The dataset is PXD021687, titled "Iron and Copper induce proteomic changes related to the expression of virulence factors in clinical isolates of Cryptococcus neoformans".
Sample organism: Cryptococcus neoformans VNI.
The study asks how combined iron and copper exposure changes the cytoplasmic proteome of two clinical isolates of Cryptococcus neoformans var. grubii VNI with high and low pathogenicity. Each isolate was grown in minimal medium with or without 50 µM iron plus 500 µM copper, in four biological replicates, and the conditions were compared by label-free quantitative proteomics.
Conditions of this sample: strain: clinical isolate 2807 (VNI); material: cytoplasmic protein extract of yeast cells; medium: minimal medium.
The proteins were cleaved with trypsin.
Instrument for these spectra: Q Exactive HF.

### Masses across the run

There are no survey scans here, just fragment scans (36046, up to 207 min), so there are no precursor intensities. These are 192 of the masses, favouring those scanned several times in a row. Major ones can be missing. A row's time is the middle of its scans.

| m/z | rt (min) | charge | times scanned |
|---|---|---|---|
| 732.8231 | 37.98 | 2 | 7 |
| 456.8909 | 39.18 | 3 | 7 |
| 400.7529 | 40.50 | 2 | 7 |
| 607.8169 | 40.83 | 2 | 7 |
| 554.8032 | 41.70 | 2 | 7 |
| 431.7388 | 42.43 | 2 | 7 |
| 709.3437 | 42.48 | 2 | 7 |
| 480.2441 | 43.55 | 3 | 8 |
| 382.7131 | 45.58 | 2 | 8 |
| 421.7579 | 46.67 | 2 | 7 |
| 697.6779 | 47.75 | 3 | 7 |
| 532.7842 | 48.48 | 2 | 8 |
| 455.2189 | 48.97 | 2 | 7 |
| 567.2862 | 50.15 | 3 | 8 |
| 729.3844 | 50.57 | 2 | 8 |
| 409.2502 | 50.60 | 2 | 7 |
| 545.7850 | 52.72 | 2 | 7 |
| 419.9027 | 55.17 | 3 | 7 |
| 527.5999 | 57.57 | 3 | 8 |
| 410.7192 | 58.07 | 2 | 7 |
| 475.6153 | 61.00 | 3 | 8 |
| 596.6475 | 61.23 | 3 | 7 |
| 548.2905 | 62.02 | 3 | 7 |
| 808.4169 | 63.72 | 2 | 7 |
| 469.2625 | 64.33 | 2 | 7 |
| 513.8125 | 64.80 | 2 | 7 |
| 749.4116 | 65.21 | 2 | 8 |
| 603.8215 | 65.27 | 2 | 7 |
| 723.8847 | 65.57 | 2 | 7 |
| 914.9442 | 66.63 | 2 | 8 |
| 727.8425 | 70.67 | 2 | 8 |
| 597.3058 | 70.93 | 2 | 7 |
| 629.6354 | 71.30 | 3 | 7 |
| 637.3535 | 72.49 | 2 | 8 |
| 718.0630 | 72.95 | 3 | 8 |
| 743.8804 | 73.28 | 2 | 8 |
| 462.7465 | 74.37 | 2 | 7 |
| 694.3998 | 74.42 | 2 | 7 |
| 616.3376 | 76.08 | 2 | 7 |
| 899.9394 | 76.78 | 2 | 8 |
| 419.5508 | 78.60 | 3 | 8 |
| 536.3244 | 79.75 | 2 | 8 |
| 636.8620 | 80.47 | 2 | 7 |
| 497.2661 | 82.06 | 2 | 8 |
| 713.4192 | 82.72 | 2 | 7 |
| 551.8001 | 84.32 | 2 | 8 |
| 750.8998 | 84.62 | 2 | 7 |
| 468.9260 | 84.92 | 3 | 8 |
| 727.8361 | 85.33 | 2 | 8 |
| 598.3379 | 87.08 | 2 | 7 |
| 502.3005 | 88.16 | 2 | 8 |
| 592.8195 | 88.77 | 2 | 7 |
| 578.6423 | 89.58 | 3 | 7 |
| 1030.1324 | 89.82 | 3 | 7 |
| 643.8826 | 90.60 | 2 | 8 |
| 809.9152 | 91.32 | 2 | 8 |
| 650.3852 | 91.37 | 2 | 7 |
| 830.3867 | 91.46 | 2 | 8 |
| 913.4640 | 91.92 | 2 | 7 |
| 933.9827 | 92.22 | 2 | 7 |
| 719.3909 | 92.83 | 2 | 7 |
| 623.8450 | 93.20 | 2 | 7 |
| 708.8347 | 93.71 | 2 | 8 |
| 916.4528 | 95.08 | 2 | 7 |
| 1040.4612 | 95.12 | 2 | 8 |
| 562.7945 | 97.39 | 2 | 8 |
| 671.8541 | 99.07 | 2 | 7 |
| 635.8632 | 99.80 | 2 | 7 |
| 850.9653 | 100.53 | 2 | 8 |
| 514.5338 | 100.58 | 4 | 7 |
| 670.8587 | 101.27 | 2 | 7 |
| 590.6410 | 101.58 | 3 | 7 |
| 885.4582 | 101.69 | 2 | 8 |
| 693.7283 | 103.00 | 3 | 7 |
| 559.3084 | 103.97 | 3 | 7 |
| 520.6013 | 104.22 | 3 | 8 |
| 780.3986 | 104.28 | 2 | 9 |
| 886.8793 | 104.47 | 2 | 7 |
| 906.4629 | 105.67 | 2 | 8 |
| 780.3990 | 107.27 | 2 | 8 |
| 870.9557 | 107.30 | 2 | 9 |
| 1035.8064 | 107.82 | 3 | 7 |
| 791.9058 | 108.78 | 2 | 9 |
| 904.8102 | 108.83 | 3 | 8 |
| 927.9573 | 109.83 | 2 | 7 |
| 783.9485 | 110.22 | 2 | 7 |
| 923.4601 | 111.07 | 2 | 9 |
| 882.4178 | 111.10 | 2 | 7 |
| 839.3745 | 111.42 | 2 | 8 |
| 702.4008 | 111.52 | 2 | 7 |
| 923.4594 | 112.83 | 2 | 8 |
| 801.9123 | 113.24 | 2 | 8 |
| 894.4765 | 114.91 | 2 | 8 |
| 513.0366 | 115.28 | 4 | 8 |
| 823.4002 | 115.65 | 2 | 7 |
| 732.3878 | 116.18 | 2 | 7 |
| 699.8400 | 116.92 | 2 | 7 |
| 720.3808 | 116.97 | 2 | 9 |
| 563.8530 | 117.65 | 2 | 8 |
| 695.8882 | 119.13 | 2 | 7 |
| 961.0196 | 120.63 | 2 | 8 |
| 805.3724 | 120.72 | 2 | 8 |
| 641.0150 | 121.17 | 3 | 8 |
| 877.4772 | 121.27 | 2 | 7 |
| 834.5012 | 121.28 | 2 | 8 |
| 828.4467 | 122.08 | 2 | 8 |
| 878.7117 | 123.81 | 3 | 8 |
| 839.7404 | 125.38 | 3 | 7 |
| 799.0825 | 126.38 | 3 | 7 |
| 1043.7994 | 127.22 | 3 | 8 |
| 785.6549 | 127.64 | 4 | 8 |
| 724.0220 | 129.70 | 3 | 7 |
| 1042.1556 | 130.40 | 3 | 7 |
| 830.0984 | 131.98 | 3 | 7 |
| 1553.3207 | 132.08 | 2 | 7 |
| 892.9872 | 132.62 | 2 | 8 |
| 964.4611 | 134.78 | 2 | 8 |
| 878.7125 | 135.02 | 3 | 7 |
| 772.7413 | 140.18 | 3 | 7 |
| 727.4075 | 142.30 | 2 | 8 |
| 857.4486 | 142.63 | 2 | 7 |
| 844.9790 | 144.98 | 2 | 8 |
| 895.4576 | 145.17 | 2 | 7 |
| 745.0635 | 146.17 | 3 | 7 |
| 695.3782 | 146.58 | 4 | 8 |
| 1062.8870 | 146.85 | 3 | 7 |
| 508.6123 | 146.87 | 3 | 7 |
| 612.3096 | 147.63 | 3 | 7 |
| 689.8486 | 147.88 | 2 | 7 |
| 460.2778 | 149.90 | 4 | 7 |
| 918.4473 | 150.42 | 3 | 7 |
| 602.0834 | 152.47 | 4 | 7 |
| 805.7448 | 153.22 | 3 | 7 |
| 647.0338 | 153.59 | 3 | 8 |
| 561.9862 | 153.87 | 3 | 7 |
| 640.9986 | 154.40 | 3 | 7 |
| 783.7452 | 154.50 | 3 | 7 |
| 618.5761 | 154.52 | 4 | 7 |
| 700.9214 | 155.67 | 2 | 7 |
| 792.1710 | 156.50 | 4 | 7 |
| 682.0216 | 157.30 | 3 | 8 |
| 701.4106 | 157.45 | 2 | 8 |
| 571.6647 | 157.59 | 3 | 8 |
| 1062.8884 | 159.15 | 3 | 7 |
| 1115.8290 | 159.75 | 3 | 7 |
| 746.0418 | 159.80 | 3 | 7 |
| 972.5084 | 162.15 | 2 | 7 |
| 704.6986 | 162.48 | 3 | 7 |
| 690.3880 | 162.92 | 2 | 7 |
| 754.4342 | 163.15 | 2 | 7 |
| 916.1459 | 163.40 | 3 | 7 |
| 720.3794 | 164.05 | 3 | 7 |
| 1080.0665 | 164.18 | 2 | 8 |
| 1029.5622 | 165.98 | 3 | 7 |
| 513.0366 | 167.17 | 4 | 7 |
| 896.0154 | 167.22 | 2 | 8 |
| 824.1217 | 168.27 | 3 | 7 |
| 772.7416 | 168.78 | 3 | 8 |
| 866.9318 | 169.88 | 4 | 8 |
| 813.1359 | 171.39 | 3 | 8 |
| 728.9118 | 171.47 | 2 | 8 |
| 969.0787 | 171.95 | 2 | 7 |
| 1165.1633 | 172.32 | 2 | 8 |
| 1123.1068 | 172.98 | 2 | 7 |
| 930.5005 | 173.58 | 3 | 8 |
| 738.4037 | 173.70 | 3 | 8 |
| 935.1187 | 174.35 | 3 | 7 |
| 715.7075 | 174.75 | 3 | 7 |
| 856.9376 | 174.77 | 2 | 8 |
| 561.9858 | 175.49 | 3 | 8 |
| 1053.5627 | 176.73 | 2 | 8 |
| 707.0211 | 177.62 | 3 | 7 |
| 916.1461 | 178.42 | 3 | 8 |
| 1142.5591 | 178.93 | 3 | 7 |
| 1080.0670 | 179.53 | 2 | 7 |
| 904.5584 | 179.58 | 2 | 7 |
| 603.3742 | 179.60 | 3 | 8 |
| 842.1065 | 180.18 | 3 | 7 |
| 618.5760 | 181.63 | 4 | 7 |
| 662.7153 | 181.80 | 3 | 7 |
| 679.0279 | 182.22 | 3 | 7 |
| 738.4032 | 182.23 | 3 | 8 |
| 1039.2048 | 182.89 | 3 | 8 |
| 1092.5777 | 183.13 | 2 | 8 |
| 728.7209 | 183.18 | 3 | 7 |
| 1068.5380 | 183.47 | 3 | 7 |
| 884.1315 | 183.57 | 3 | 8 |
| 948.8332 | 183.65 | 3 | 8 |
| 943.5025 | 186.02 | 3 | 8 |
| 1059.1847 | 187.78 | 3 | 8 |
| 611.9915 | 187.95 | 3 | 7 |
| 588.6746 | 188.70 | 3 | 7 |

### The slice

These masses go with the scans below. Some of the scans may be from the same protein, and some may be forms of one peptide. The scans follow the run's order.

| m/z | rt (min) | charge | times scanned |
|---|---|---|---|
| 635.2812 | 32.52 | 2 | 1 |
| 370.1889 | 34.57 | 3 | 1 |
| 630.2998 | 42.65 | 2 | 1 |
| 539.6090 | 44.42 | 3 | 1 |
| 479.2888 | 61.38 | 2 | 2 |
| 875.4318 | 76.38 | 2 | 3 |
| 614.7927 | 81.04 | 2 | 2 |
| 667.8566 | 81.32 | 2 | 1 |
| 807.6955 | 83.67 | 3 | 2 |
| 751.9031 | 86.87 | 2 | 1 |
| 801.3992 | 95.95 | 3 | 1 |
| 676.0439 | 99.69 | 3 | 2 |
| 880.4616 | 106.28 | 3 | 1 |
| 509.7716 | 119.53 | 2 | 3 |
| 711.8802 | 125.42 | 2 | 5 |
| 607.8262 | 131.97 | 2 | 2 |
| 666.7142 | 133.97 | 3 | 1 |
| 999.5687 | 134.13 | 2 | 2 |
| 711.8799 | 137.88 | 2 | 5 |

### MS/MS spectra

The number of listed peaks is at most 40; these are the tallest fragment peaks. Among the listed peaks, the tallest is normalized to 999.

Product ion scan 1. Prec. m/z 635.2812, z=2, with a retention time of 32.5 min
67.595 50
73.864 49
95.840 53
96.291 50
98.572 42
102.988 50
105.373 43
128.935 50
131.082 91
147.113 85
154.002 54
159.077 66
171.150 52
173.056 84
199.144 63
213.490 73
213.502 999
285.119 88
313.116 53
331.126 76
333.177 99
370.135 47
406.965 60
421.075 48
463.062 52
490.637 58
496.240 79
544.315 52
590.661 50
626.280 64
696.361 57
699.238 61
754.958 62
Top candidate: GDGTGGESIYGEK
Assignment confidence: secure
Next best: n/a
From: Peptidyl-prolyl cis-trans isomerase D (CNAG_05932, J9VS61)
Fragment annotation: 147.113 is y1 +K, 333.177 is y3 +GE, 496.240 is y4 +Y, 696.361 is y6 +SI, 173.056 is b2 +GD, 331.126 is b4 +GT, 313.116 is b4-H2O, 370.135 is b5-H2O, 626.280 is prec-H2O²⁺

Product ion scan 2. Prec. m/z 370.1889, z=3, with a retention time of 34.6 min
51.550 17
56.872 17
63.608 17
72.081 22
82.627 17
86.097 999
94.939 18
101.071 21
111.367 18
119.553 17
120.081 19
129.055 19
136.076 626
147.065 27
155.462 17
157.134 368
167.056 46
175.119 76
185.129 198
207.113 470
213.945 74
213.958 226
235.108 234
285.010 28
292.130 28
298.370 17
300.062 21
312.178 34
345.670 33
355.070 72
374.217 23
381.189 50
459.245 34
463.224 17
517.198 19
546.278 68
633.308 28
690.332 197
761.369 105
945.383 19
Top candidate: LAYAGSSFHR
Assignment confidence: secure
Next best: n/a
From: Peptidyl-prolyl cis-trans isomerase D (CNAG_05932, J9VS61)
Fragment annotation: 175.119 is y1 +R, 312.178 is y2 +H, 459.245 is y3 +F, 546.278 is y4 +S, 633.308 is y5 +S, 690.332 is y6 +G, 345.670 is y6²⁺, 761.369 is y7 +A, 381.189 is y7²⁺, 185.129 is b2 +LA, 157.134 is a2, 207.113 is int. AY-CO, 235.108 is int. AY, 292.130 is int. YAG, 86.097 is Imm-L/I, 120.081 is Imm-F, 136.076 is Imm-Y

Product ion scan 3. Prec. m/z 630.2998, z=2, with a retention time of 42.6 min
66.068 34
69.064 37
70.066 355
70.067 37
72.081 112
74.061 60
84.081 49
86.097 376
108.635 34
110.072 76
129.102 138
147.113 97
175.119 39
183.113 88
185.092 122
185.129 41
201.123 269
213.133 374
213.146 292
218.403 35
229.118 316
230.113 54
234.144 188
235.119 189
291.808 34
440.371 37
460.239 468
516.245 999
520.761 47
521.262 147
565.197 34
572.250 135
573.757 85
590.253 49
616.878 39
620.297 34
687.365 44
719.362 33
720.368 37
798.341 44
Top candidate: LDPSC[Carbamidomethyl]NIPESK
Assignment confidence: secure
Next best: n/a
From: AMP-binding protein (CNAG_06433, J9VYY9)
Fragment annotation: 147.113 is y1 +K, 234.144 is y2 +S, 460.239 is y4 +PE, 687.365 is y6 +NI, 516.245 is y9²⁺ +PSC[Carbamidomethyl], 573.757 is y10²⁺ +D, 229.118 is b2 +LD, 129.102 is y1-H2O, 201.123 is a2, 185.092 is int. PS, 572.250 is int. PSC[Carbamidomethyl]NI, 70.066 is Imm-P, 84.081 is Imm-K-NH3, 86.097 is Imm-L/I

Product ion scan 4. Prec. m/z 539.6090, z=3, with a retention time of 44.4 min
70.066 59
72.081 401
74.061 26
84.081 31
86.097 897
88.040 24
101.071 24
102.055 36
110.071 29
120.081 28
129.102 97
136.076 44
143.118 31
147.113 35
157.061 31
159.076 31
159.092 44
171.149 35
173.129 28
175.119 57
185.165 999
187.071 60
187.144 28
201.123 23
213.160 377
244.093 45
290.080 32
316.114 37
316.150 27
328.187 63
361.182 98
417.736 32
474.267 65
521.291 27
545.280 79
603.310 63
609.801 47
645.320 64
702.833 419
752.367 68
Top candidate: LVDAESGKDVEIGER
Assignment confidence: secure
Next best: n/a
From: AMP-binding protein (CNAG_06433, J9VYY9)
Fragment annotation: 175.119 is y1 +R, 361.182 is y3 +GE, 474.267 is y4 +I, 603.310 is y5 +E, 545.280 is y10²⁺, 609.801 is y11²⁺ +E, 645.320 is y12²⁺ +A, 702.833 is y13²⁺ +D, 752.367 is y14²⁺ +V, 213.160 is b2 +LV, 328.187 is b3 +D, 185.165 is a2, 159.076 is int. DA-CO, 187.071 is int. DA, 316.114 is int. DAE, 72.081 is Imm-V, 84.081 is Imm-K-NH3, 86.097 is Imm-L/I, 88.040 is Imm-D, 102.055 is Imm-E

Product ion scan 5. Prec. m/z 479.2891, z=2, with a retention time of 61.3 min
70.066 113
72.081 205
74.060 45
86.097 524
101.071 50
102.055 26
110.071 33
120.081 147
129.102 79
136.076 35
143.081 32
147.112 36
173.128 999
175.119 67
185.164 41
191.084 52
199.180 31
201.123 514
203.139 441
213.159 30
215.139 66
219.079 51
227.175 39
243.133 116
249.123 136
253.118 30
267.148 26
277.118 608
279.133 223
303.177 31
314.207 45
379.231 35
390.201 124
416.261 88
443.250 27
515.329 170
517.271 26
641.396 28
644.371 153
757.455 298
Top candidate: TVLEVIQR
Assignment confidence: secure
Next best: n/a
From: AMP-binding protein (CNAG_06433, J9VYY9)
Fragment annotation: 175.119 is y1 +R, 303.177 is y2 +Q, 416.261 is y3 +I, 515.329 is y4 +V, 644.371 is y5 +E, 757.455 is y6 +L, 379.231 is y6²⁺, 201.123 is b2 +TV, 314.207 is b3 +L, 443.250 is b4 +E, 74.060 is a1, 173.128 is a2, 185.164 is int. VL-CO, 213.159 is int. VL, 215.139 is int. LE-CO, 243.133 is int. LE, 72.081 is Imm-V, 86.097 is Imm-L/I, 101.071 is Imm-Q, 102.055 is Imm-E

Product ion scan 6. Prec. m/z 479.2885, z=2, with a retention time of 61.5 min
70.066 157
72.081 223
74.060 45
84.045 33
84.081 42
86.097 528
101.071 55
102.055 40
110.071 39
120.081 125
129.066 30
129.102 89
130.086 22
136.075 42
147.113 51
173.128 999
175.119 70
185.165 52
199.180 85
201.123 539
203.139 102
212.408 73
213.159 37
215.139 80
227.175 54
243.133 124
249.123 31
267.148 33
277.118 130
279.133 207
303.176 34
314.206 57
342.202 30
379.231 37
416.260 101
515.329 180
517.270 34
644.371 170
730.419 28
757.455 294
The same precursor as scan 5 and at about the same time. Shared peaks include scan 5's b3, y1, y2, y3, y4, y5, y6 and y6²⁺.
Top candidate: TVLEVIQR
Assignment confidence: secure
Next best: n/a
From: AMP-binding protein (CNAG_06433, J9VYY9)
Fragment annotation: 175.119 is y1 +R, 303.176 is y2 +Q, 416.260 is y3 +I, 515.329 is y4 +V, 644.371 is y5 +E, 757.455 is y6 +L, 379.231 is y6²⁺, 201.123 is b2 +TV, 314.206 is b3 +L, 74.060 is a1, 173.128 is a2, 185.165 is int. VL-CO, 213.159 is int. VL, 215.139 is int. LE-CO, 243.133 is int. LE, 342.202 is int. VLE, 72.081 is Imm-V, 84.045 is Imm-E-H2O, 86.097 is Imm-L/I, 101.071 is Imm-Q, 102.055 is Imm-E

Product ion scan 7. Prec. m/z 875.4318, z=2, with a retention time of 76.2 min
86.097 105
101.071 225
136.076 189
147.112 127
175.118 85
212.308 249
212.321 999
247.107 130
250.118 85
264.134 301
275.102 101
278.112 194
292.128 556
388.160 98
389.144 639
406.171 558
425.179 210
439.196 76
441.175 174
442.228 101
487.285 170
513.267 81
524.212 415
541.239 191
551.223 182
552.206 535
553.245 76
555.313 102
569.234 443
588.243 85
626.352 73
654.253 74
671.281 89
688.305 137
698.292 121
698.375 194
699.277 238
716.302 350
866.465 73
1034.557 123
Top candidate: QYNYFPAPAPNPSGVK
Assignment confidence: secure
Next best: n/a
From: AMP-binding protein (CNAG_06433, J9VYY9)
Fragment annotation: 147.112 is y1 +K, 487.285 is y5, 698.375 is y7 +PN, 866.465 is y9 +PA, 1034.557 is y11 +PA, 292.128 is b2 +QY, 406.171 is b3 +N, 569.234 is b4 +Y, 716.302 is b5 +F, 275.102 is b2-NH3, 388.160 is b3-H2O, 389.144 is b3-NH3, 551.223 is b4-H2O, 552.206 is b4-NH3, 698.292 is b5-H2O, 699.277 is b5-NH3, 101.071 is a1, 264.134 is a2, 541.239 is a4, 688.305 is a5, 250.118 is int. YN-CO, 278.112 is int. YN, 425.179 is int. NYF, 441.175 is int. YNY, 588.243 is int. YNYF, 136.076 is Imm-Y

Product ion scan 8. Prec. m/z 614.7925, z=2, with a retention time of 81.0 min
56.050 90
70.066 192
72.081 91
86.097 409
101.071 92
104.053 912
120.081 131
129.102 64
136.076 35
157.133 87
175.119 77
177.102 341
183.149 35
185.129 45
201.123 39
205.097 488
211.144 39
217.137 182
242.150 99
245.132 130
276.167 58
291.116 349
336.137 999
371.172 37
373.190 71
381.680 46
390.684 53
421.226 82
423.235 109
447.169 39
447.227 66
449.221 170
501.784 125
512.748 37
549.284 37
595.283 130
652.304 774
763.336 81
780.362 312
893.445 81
Top candidate: GFMLQGGDFTR
Assignment confidence: secure
Next best: n/a
From: Peptidyl-prolyl cis-trans isomerase D (CNAG_05932, J9VS61)
Fragment annotation: 175.119 is y1 +R, 276.167 is y2 +T, 423.235 is y3 +F, 595.283 is y5 +GD, 652.304 is y6 +G, 780.362 is y7 +Q, 390.684 is y7²⁺, 893.445 is y8 +L, 447.227 is y8²⁺, 512.748 is y9²⁺ +M, 205.097 is b2 +GF, 336.137 is b3 +M, 449.221 is b4 +L, 763.336 is y7-NH3, 381.680 is y7-H2O²⁺, 177.102 is a2, 421.226 is a4, 217.137 is int. ML-CO, 242.150 is int. LQ, 245.132 is int. ML, 373.190 is int. MLQ, 86.097 is Imm-L/I, 101.071 is Imm-Q, 104.053 is Imm-M, 120.081 is Imm-F

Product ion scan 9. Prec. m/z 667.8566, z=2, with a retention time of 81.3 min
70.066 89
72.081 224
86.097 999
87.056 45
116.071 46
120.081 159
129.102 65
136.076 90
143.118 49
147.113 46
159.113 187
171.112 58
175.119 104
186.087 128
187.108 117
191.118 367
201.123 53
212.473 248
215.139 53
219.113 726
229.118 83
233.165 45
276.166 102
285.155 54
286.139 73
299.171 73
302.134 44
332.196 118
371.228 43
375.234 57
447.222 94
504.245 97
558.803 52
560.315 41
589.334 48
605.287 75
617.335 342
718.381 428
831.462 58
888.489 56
Top candidate: AFIDGLTGNAVTR
Assignment confidence: secure
Next best: n/a
From: AMP-binding protein (CNAG_06433, J9VYY9)
Fragment annotation: 175.119 is y1 +R, 276.166 is y2 +T, 375.234 is y3 +V, 560.315 is y5 +NA, 831.462 is y8 +LTG, 888.489 is y9 +G, 558.803 is y11²⁺ +ID, 219.113 is b2 +AF, 332.196 is b3 +I, 447.222 is b4 +D, 504.245 is b5 +G, 617.335 is b6 +L, 718.381 is b7 +T, 191.118 is a2, 589.334 is a6, 143.118 is int. GL-CO, 171.112 is int. GL, 186.087 is int. NA, 201.123 is int. VT, 215.139 is int. LT, 229.118 is int. ID, 285.155 is int. NAV, 286.139 is int. IDG, 72.081 is Imm-V, 86.097 is Imm-L/I, 87.056 is Imm-N, 120.081 is Imm-F

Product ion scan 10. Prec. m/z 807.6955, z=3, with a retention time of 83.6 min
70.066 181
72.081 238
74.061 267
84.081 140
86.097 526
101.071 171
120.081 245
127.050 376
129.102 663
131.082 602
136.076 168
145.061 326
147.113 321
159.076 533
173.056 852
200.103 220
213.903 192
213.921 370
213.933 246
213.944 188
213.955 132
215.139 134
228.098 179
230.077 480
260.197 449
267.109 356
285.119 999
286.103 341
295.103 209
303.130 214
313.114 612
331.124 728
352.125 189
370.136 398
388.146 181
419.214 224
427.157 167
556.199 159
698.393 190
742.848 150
Against scan 1, this peptide measures about 1151.52 Da heavier. The peaks in common include scan 1's b2, b4 and y1.
Top candidate: GDGTGGESIYGEKFEDENFELK
Assignment confidence: probable
Next best: n/a
From: Peptidyl-prolyl cis-trans isomerase D (CNAG_05932, J9VS61)
Fragment annotation: 147.113 is y1 +K, 74.061 is y1²⁺, 260.197 is y2 +L, 742.848 is y12²⁺, 173.056 is b2 +GD, 230.077 is b3 +G, 331.124 is b4 +T, 388.146 is b5 +G, 129.102 is y1-H2O, 313.114 is b4-H2O, 370.136 is b5-H2O, 427.157 is b6-H2O, 556.199 is b7-H2O, 145.061 is a2, 303.130 is a4, 131.082 is int. GT-CO, 159.076 is int. GT, 84.081 is Imm-K-NH3, 86.097 is Imm-L/I, 120.081 is Imm-F, 136.076 is Imm-Y

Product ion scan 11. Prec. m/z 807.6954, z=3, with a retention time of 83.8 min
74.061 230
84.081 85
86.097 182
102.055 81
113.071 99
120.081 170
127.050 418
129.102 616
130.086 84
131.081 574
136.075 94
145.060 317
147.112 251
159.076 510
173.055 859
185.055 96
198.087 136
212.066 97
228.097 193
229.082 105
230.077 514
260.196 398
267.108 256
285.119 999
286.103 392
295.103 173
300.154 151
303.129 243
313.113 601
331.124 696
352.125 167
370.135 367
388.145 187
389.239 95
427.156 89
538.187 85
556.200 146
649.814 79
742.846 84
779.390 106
The same precursor as scan 10 and at about the same time. Shared peaks include that scan's b2, b3, b4, b5, y1, y1²⁺, y2 and y12²⁺.
Top candidate: GDGTGGESIYGEKFEDENFELK
Assignment confidence: probable
Next best: n/a
From: Peptidyl-prolyl cis-trans isomerase D (CNAG_05932, J9VS61)
Fragment annotation: 147.112 is y1 +K, 74.061 is y1²⁺, 260.196 is y2 +L, 389.239 is y3 +E, 779.390 is y6 +ENF, 649.814 is y10²⁺, 742.846 is y12²⁺ +GE, 173.055 is b2 +GD, 230.077 is b3 +G, 331.124 is b4 +T, 388.145 is b5 +G, 129.102 is y1-H2O, 130.086 is y1-NH3, 212.066 is b3-H2O, 313.113 is b4-H2O, 370.135 is b5-H2O, 427.156 is b6-H2O, 556.200 is b7-H2O, 145.060 is a2, 303.129 is a4, 131.081 is int. GT-CO, 159.076 is int. GT, 84.081 is Imm-K-NH3, 86.097 is Imm-L/I, 102.055 is Imm-E, 120.081 is Imm-F, 136.075 is Imm-Y

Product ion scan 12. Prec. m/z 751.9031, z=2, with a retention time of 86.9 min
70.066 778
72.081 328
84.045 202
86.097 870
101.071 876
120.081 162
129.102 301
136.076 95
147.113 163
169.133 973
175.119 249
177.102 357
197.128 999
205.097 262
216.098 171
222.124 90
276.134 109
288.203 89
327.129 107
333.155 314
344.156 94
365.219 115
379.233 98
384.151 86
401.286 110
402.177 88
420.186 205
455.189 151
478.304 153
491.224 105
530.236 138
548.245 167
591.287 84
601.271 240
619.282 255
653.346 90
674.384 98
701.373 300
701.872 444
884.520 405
Top candidate: GFQSGAAPLSADLIR
Assignment confidence: secure
Next best: n/a
From: AMP-binding protein (CNAG_06433, J9VYY9)
Fragment annotation: 175.119 is y1 +R, 288.203 is y2 +I, 401.286 is y3 +L, 674.384 is y6 +SAD, 884.520 is y8 +PL, 205.097 is b2 +GF, 333.155 is b3 +Q, 420.186 is b4 +S, 548.245 is b6 +GA, 619.282 is b7 +A, 402.177 is b4-H2O, 530.236 is b6-H2O, 601.271 is b7-H2O, 177.102 is a2, 591.287 is a7, 216.098 is int. QS, 276.134 is int. FQ, 344.156 is int. QSGA, 70.066 is Imm-P, 84.045 is Imm-Q-NH3, 86.097 is Imm-L/I, 101.071 is Imm-Q, 120.081 is Imm-F

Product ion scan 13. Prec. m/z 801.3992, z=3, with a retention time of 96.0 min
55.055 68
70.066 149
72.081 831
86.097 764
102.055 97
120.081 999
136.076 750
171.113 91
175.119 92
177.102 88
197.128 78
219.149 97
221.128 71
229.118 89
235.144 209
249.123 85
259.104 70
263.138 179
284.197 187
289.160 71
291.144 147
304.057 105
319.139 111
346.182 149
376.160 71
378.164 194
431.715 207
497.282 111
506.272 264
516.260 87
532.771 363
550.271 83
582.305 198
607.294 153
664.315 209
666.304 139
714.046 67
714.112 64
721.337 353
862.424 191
Top candidate: IGAAHSPSTLEVYVDPVC[Carbamidomethyl]PFSR
Assignment confidence: probable
Next best: n/a
From: Uncharacterized protein (CNAG_01417, J9VMQ1)
Fragment annotation: 175.119 is y1 +R, 506.272 is y4 +PFS, 666.304 is y5 +C[Carbamidomethyl], 862.424 is y7 +PV, 431.715 is y7²⁺, 171.113 is b2 +IG, 532.771 is b11²⁺, 582.305 is b12²⁺ +V, 197.128 is int. PV, 229.118 is int. EV, 235.144 is int. VY-CO, 263.138 is int. VY, 378.164 is int. YVD, 70.066 is Imm-P, 72.081 is Imm-V, 86.097 is Imm-L/I, 102.055 is Imm-E, 120.081 is Imm-F, 136.076 is Imm-Y

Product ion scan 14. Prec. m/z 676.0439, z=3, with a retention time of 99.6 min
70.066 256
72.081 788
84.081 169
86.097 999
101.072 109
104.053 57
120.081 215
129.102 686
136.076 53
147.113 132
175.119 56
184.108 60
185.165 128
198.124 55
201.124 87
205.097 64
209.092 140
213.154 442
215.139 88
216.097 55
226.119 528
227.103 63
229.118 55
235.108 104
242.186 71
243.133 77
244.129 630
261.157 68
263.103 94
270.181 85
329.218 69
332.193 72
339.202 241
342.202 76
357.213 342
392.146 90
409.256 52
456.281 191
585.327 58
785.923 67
Top candidate: DKLVEIAVQVLDKNEAGGK
Assignment confidence: probable
Next best: n/a
From: Uncharacterized protein (CNAG_01417, J9VMQ1)
Fragment annotation: 147.113 is y1 +K, 261.157 is y3 +GG, 332.193 is y4 +A, 785.923 is y15²⁺, 244.129 is b2 +DK, 357.213 is b3 +L, 456.281 is b4 +V, 585.327 is b5 +E, 129.102 is y1-H2O, 226.119 is b2-H2O, 227.103 is b2-NH3, 339.202 is b3-H2O, 329.218 is a3, 201.124 is int. VE-CO, 215.139 is int. EI-CO, 229.118 is int. VE, 242.186 is int. KL, 243.133 is int. EI, 342.202 is int. LVE, 72.081 is Imm-V, 84.081 is Imm-K-NH3, 86.097 is Imm-L/I, 101.072 is Imm-Q

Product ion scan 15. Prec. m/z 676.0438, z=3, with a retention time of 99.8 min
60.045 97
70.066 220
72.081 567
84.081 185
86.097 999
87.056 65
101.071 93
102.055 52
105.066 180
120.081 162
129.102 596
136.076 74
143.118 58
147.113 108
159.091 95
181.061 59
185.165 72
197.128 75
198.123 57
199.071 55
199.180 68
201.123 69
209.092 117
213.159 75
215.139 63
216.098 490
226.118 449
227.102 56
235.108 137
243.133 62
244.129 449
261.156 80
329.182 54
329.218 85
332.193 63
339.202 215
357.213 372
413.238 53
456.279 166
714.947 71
The same precursor as scan 14 and at about the same time. Shared peaks include that scan's b2, b3, b4, y1, y3 and y4.
Top candidate: DKLVEIAVQVLDKNEAGGK
Assignment confidence: probable
Next best: n/a
From: Uncharacterized protein (CNAG_01417, J9VMQ1)
Fragment annotation: 147.113 is y1 +K, 261.156 is y3 +GG, 332.193 is y4 +A, 244.129 is b2 +DK, 357.213 is b3 +L, 456.279 is b4 +V, 129.102 is y1-H2O, 226.118 is b2-H2O, 227.102 is b2-NH3, 339.202 is b3-H2O, 329.218 is a3, 185.165 is int. LV-CO, 213.159 is int. LV, 215.139 is int. EI-CO, 243.133 is int. EI, 413.238 is int. VEIA, 72.081 is Imm-V, 84.081 is Imm-K-NH3, 86.097 is Imm-L/I, 87.056 is Imm-N, 101.071 is Imm-Q, 102.055 is Imm-E

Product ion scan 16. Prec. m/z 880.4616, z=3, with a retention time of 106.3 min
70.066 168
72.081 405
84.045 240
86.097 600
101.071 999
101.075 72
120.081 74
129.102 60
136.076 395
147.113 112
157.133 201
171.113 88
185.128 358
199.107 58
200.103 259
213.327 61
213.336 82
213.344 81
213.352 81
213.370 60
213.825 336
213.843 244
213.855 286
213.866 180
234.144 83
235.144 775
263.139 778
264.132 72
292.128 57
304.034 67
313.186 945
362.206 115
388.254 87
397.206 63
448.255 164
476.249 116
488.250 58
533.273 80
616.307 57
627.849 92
Top candidate: LAQYGTTSFLPTIITQHQELYSK
Assignment confidence: probable
Next best: n/a
From: N-acetylglucosamine-6-phosphate deacetylase (CNAG_06190, J9VW10)
Fragment annotation: 147.113 is y1 +K, 234.144 is y2 +S, 397.206 is y3 +Y, 199.107 is y3²⁺, 185.128 is b2 +LA, 313.186 is b3 +Q, 476.249 is b4 +Y, 533.273 is b5 +G, 129.102 is y1-H2O, 616.307 is b6-H2O, 157.133 is a2, 448.255 is a4, 70.066 is Imm-P, 84.045 is Imm-E-H2O, 86.097 is Imm-L/I, 101.071 is Imm-Q, 120.081 is Imm-F, 136.076 is Imm-Y

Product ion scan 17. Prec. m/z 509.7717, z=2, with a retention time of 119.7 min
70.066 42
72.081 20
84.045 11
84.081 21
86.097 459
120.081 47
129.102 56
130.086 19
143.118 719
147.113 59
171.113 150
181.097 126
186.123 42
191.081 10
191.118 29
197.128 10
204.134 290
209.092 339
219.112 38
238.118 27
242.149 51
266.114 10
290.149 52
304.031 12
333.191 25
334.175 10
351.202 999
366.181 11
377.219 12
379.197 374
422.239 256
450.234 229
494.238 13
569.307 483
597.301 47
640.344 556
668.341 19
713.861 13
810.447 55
Top candidate: unassigned

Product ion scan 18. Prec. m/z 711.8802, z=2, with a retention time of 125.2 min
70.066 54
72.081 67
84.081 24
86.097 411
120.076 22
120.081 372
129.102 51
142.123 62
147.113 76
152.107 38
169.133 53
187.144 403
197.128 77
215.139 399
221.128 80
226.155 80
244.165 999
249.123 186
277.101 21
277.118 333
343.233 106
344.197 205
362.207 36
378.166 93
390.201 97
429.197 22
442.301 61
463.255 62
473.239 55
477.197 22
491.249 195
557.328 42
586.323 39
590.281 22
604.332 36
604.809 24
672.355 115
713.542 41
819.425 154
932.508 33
Top candidate: LTFELFDDVVPK
Assignment confidence: secure
Next best: n/a
From: Peptidyl-prolyl cis-trans isomerase D (CNAG_05932, J9VS61)
Fragment annotation: 147.113 is y1 +K, 244.165 is y2 +P, 343.233 is y3 +V, 442.301 is y4 +V, 557.328 is y5 +D, 672.355 is y6 +D, 819.425 is y7 +F, 932.508 is y8 +L, 604.809 is y10²⁺ +FE, 215.139 is b2 +LT, 362.207 is b3 +F, 491.249 is b4 +E, 604.332 is b5 +L, 129.102 is y1-H2O, 226.155 is y2-H2O, 197.128 is b2-H2O, 344.197 is b3-H2O, 473.239 is b4-H2O, 586.323 is b5-H2O, 187.144 is a2, 463.255 is a4, 221.128 is int. TF-CO, 249.123 is int. TF, 277.118 is int. FE, 378.166 is int. TFE, 390.201 is int. FEL, 429.197 is int. DDVV, 477.197 is int. FDDV, 70.066 is Imm-P, 72.081 is Imm-V, 84.081 is Imm-K-NH3, 86.097 is Imm-L/I, 120.081 is Imm-F

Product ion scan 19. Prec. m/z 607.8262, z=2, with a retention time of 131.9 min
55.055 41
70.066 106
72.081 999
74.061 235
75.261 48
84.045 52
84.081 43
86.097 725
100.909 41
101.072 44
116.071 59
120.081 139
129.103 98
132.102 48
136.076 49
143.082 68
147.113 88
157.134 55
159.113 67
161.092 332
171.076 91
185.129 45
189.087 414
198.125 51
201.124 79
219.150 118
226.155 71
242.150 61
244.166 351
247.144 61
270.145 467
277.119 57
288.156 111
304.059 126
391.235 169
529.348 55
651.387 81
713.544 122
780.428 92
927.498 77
Top candidate: TSVFEFLFPK
Assignment confidence: secure
Next best: n/a
From: AMP-binding protein (CNAG_06433, J9VYY9)
Fragment annotation: 147.113 is y1 +K, 244.166 is y2 +P, 391.235 is y3 +F, 651.387 is y5 +FL, 780.428 is y6 +E, 927.498 is y7 +F, 189.087 is b2 +TS, 288.156 is b3 +V, 129.103 is y1-H2O, 226.155 is y2-H2O, 171.076 is b2-H2O, 270.145 is b3-H2O, 74.061 is a1, 161.092 is a2, 219.150 is int. VF-CO, 247.144 is int. VF, 277.119 is int. FE, 70.066 is Imm-P, 72.081 is Imm-V, 84.045 is Imm-E-H2O, 84.081 is Imm-K-NH3, 86.097 is Imm-L/I, 120.081 is Imm-F

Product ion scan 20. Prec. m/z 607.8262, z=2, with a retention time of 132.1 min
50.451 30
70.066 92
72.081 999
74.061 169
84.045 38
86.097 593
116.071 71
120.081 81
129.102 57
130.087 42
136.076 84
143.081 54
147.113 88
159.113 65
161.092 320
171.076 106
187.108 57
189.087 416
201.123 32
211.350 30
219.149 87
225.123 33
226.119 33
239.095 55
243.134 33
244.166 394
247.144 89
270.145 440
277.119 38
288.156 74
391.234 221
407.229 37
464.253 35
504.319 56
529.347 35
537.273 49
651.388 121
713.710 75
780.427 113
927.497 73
The same precursor as scan 19 and at about the same time. Shared peaks include that scan's b2, b3, y1, y2, y3, y5, y6 and y7.
Top candidate: TSVFEFLFPK
Assignment confidence: secure
Next best: n/a
From: AMP-binding protein (CNAG_06433, J9VYY9)
Fragment annotation: 147.113 is y1 +K, 244.166 is y2 +P, 391.234 is y3 +F, 504.319 is y4 +L, 651.388 is y5 +F, 780.427 is y6 +E, 927.497 is y7 +F, 464.253 is y7²⁺, 189.087 is b2 +TS, 288.156 is b3 +V, 129.102 is y1-H2O, 130.087 is y1-NH3, 171.076 is b2-H2O, 270.145 is b3-H2O, 74.061 is a1, 161.092 is a2, 159.113 is int. SV-CO, 187.108 is int. SV, 219.149 is int. VF-CO, 247.144 is int. VF, 277.119 is int. FE, 537.273 is int. FEFL, 70.066 is Imm-P, 72.081 is Imm-V, 84.045 is Imm-E-H2O, 86.097 is Imm-L/I, 120.081 is Imm-F

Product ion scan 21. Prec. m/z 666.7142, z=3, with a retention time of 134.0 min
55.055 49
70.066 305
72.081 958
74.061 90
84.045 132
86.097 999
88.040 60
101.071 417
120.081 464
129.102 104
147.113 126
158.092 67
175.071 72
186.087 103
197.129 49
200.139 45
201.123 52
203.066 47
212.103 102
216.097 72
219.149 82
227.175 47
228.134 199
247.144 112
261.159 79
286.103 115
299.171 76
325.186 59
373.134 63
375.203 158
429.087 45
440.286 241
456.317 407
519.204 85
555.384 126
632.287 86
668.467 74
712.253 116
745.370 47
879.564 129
Top candidate: DSTSQIIFVQPNLVPVLK
Assignment confidence: secure
Next best: n/a
From: AMP-binding protein (CNAG_06433, J9VYY9)
Fragment annotation: 147.113 is y1 +K, 74.061 is y1²⁺, 456.317 is y4 +PVL, 555.384 is y5 +V, 668.467 is y6 +L, 879.564 is y8 +PN, 440.286 is y8²⁺, 203.066 is b2 +DS, 519.204 is b5 +TSQ, 632.287 is b6 +I, 745.370 is b7 +I, 129.102 is y1-H2O, 286.103 is b3-H2O, 373.134 is b4-H2O, 88.040 is a1, 175.071 is a2, 197.129 is int. VP, 200.139 is int. VQ-CO, 212.103 is int. PN, 216.097 is int. SQ, 219.149 is int. FV-CO, 227.175 is int. II, 228.134 is int. VQ, 247.144 is int. FV, 261.159 is int. IF, 325.186 is int. VQP, 375.203 is int. FVQ, 70.066 is Imm-P, 72.081 is Imm-V, 84.045 is Imm-Q-NH3, 86.097 is Imm-L/I, 101.071 is Imm-Q, 120.081 is Imm-F

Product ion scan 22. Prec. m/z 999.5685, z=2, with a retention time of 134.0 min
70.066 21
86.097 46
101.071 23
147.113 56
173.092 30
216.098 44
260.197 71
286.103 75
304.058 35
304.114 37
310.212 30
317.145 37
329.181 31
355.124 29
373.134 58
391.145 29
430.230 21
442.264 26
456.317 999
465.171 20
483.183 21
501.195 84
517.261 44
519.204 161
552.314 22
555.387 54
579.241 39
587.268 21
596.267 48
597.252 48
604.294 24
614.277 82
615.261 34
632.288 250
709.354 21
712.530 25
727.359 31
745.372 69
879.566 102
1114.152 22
Same neutral mass as scan 21, in a different charge state and at about the same time. Recurring here: scan 21's b5, b6, b7, y1, y4, y5 and y8.
Top candidate: DSTSQIIFVQPNLVPVLK
Assignment confidence: secure
Next best: n/a
From: AMP-binding protein (CNAG_06433, J9VYY9)
Fragment annotation: 147.113 is y1 +K, 260.197 is y2 +L, 456.317 is y4 +PV, 555.387 is y5 +V, 879.566 is y8 +PNL, 304.114 is b3 +DST, 391.145 is b4 +S, 519.204 is b5 +Q, 632.288 is b6 +I, 745.372 is b7 +I, 286.103 is b3-H2O, 373.134 is b4-H2O, 501.195 is b5-H2O, 614.277 is b6-H2O, 615.261 is b6-NH3, 727.359 is b7-H2O, 604.294 is a6, 216.098 is int. SQ, 310.212 is int. LVP, 317.145 is int. TSQ, 329.181 is int. SQI, 430.230 is int. TSQI, 442.264 is int. SQII, 70.066 is Imm-P, 86.097 is Imm-L/I, 101.071 is Imm-Q

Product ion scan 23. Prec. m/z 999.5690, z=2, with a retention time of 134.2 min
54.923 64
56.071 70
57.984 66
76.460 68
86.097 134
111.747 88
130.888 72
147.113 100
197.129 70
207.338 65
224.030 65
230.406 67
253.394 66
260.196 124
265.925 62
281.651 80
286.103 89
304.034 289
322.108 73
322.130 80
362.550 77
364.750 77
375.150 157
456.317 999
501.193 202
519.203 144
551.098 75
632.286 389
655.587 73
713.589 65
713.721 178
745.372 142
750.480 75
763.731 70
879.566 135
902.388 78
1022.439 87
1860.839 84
Same precursor as scan 22 and at about the same time. Shared peaks include that scan's b5, b6, b7, y1, y2, y4 and y8.
Top candidate: DSTSQIIFVQPNLVPVLK
Assignment confidence: probable
Next best: n/a
From: AMP-binding protein (CNAG_06433, J9VYY9)
Fragment annotation: 147.113 is y1 +K, 260.196 is y2 +L, 456.317 is y4 +PV, 879.566 is y8, 519.203 is b5, 632.286 is b6 +I, 745.372 is b7 +I, 286.103 is b3-H2O, 501.193 is b5-H2O, 197.129 is int. VP, 86.097 is Imm-L/I

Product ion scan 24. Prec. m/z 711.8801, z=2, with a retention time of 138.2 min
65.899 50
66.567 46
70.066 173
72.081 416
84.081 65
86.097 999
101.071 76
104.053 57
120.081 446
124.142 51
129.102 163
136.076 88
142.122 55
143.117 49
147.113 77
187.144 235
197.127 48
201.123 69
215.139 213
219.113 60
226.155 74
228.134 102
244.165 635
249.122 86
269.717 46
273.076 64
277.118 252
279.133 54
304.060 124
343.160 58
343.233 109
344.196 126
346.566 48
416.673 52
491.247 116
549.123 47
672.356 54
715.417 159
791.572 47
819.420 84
The same precursor as scan 18, but 13 min later. The peaks in common include that scan's b2, b4, y1, y2, y3, y6 and y7.
Top candidate: LTFELFDDVVPK
Assignment confidence: secure
Next best: n/a
From: Peptidyl-prolyl cis-trans isomerase D (CNAG_05932, J9VS61)
Fragment annotation: 147.113 is y1 +K, 244.165 is y2 +P, 343.233 is y3 +V, 672.356 is y6 +DDV, 819.420 is y7 +F, 215.139 is b2 +LT, 491.247 is b4 +FE, 129.102 is y1-H2O, 226.155 is y2-H2O, 197.127 is b2-H2O, 344.196 is b3-H2O, 187.144 is a2, 249.122 is int. TF, 277.118 is int. FE, 70.066 is Imm-P, 72.081 is Imm-V, 84.081 is Imm-K-NH3, 86.097 is Imm-L/I, 120.081 is Imm-F

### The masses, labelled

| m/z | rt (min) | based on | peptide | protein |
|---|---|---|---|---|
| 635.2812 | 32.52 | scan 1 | GDGTGGESIYGEK | Peptidyl-prolyl cis-trans isomerase D (J9VS61) |
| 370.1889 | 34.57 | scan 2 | LAYAGSSFHR | Peptidyl-prolyl cis-trans isomerase D (J9VS61) |
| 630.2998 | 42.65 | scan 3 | LDPSC[Carbamidomethyl]NIPESK | AMP-binding protein (J9VYY9) |
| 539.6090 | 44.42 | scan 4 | LVDAESGKDVEIGER | AMP-binding protein (J9VYY9) |
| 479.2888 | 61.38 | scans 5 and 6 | TVLEVIQR | AMP-binding protein (J9VYY9) |
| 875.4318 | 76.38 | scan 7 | QYNYFPAPAPNPSGVK | AMP-binding protein (J9VYY9) |
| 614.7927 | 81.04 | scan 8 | GFMLQGGDFTR | Peptidyl-prolyl cis-trans isomerase D (J9VS61) |
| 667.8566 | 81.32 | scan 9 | AFIDGLTGNAVTR | AMP-binding protein (J9VYY9) |
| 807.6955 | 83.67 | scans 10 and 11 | GDGTGGESIYGEKFEDENFELK | Peptidyl-prolyl cis-trans isomerase D (J9VS61) |
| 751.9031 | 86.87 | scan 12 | GFQSGAAPLSADLIR | AMP-binding protein (J9VYY9) |
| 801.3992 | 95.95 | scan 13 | IGAAHSPSTLEVYVDPVC[Carbamidomethyl]PFSR | Uncharacterized protein (J9VMQ1) |
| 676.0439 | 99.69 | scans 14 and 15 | DKLVEIAVQVLDKNEAGGK | Uncharacterized protein (J9VMQ1) |
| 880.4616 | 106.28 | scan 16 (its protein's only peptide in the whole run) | LAQYGTTSFLPTIITQHQELYSK | N-acetylglucosamine-6-phosphate deacetylase (J9VW10) (rests on one peptide) |
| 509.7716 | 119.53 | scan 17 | unlabelled | - |
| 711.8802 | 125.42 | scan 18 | LTFELFDDVVPK | Peptidyl-prolyl cis-trans isomerase D (J9VS61) |
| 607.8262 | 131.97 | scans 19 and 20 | TSVFEFLFPK | AMP-binding protein (J9VYY9) |
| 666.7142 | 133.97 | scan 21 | DSTSQIIFVQPNLVPVLK | AMP-binding protein (J9VYY9) |
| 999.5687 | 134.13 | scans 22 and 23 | DSTSQIIFVQPNLVPVLK | AMP-binding protein (J9VYY9) |
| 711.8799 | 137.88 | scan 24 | LTFELFDDVVPK | Peptidyl-prolyl cis-trans isomerase D (J9VS61) |

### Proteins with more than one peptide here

- Scans 1, 2, 8, 10, 11, 18 and 24: 5 peptides of Peptidyl-prolyl cis-trans isomerase D (CNAG_05932, J9VS61). These scans cover residues 20-31, 52-61 and 65-97 of its 375 residues.
- Scans 3, 4, 5, 6, 7, 9, 12, 19, 20, 21, 22 and 23: 8 peptides of AMP-binding protein (CNAG_06433, J9VYY9). These scans cover residues 90-99, 102-117, 119-131, 198-215, 220-230, 353-360, 392-406 and 456-470 of its 646 residues.
- Scans 13, 14 and 15: 2 peptides of Uncharacterized protein (CNAG_01417, J9VMQ1). These scans cover residues 12-33 and 119-137 of its 213 residues.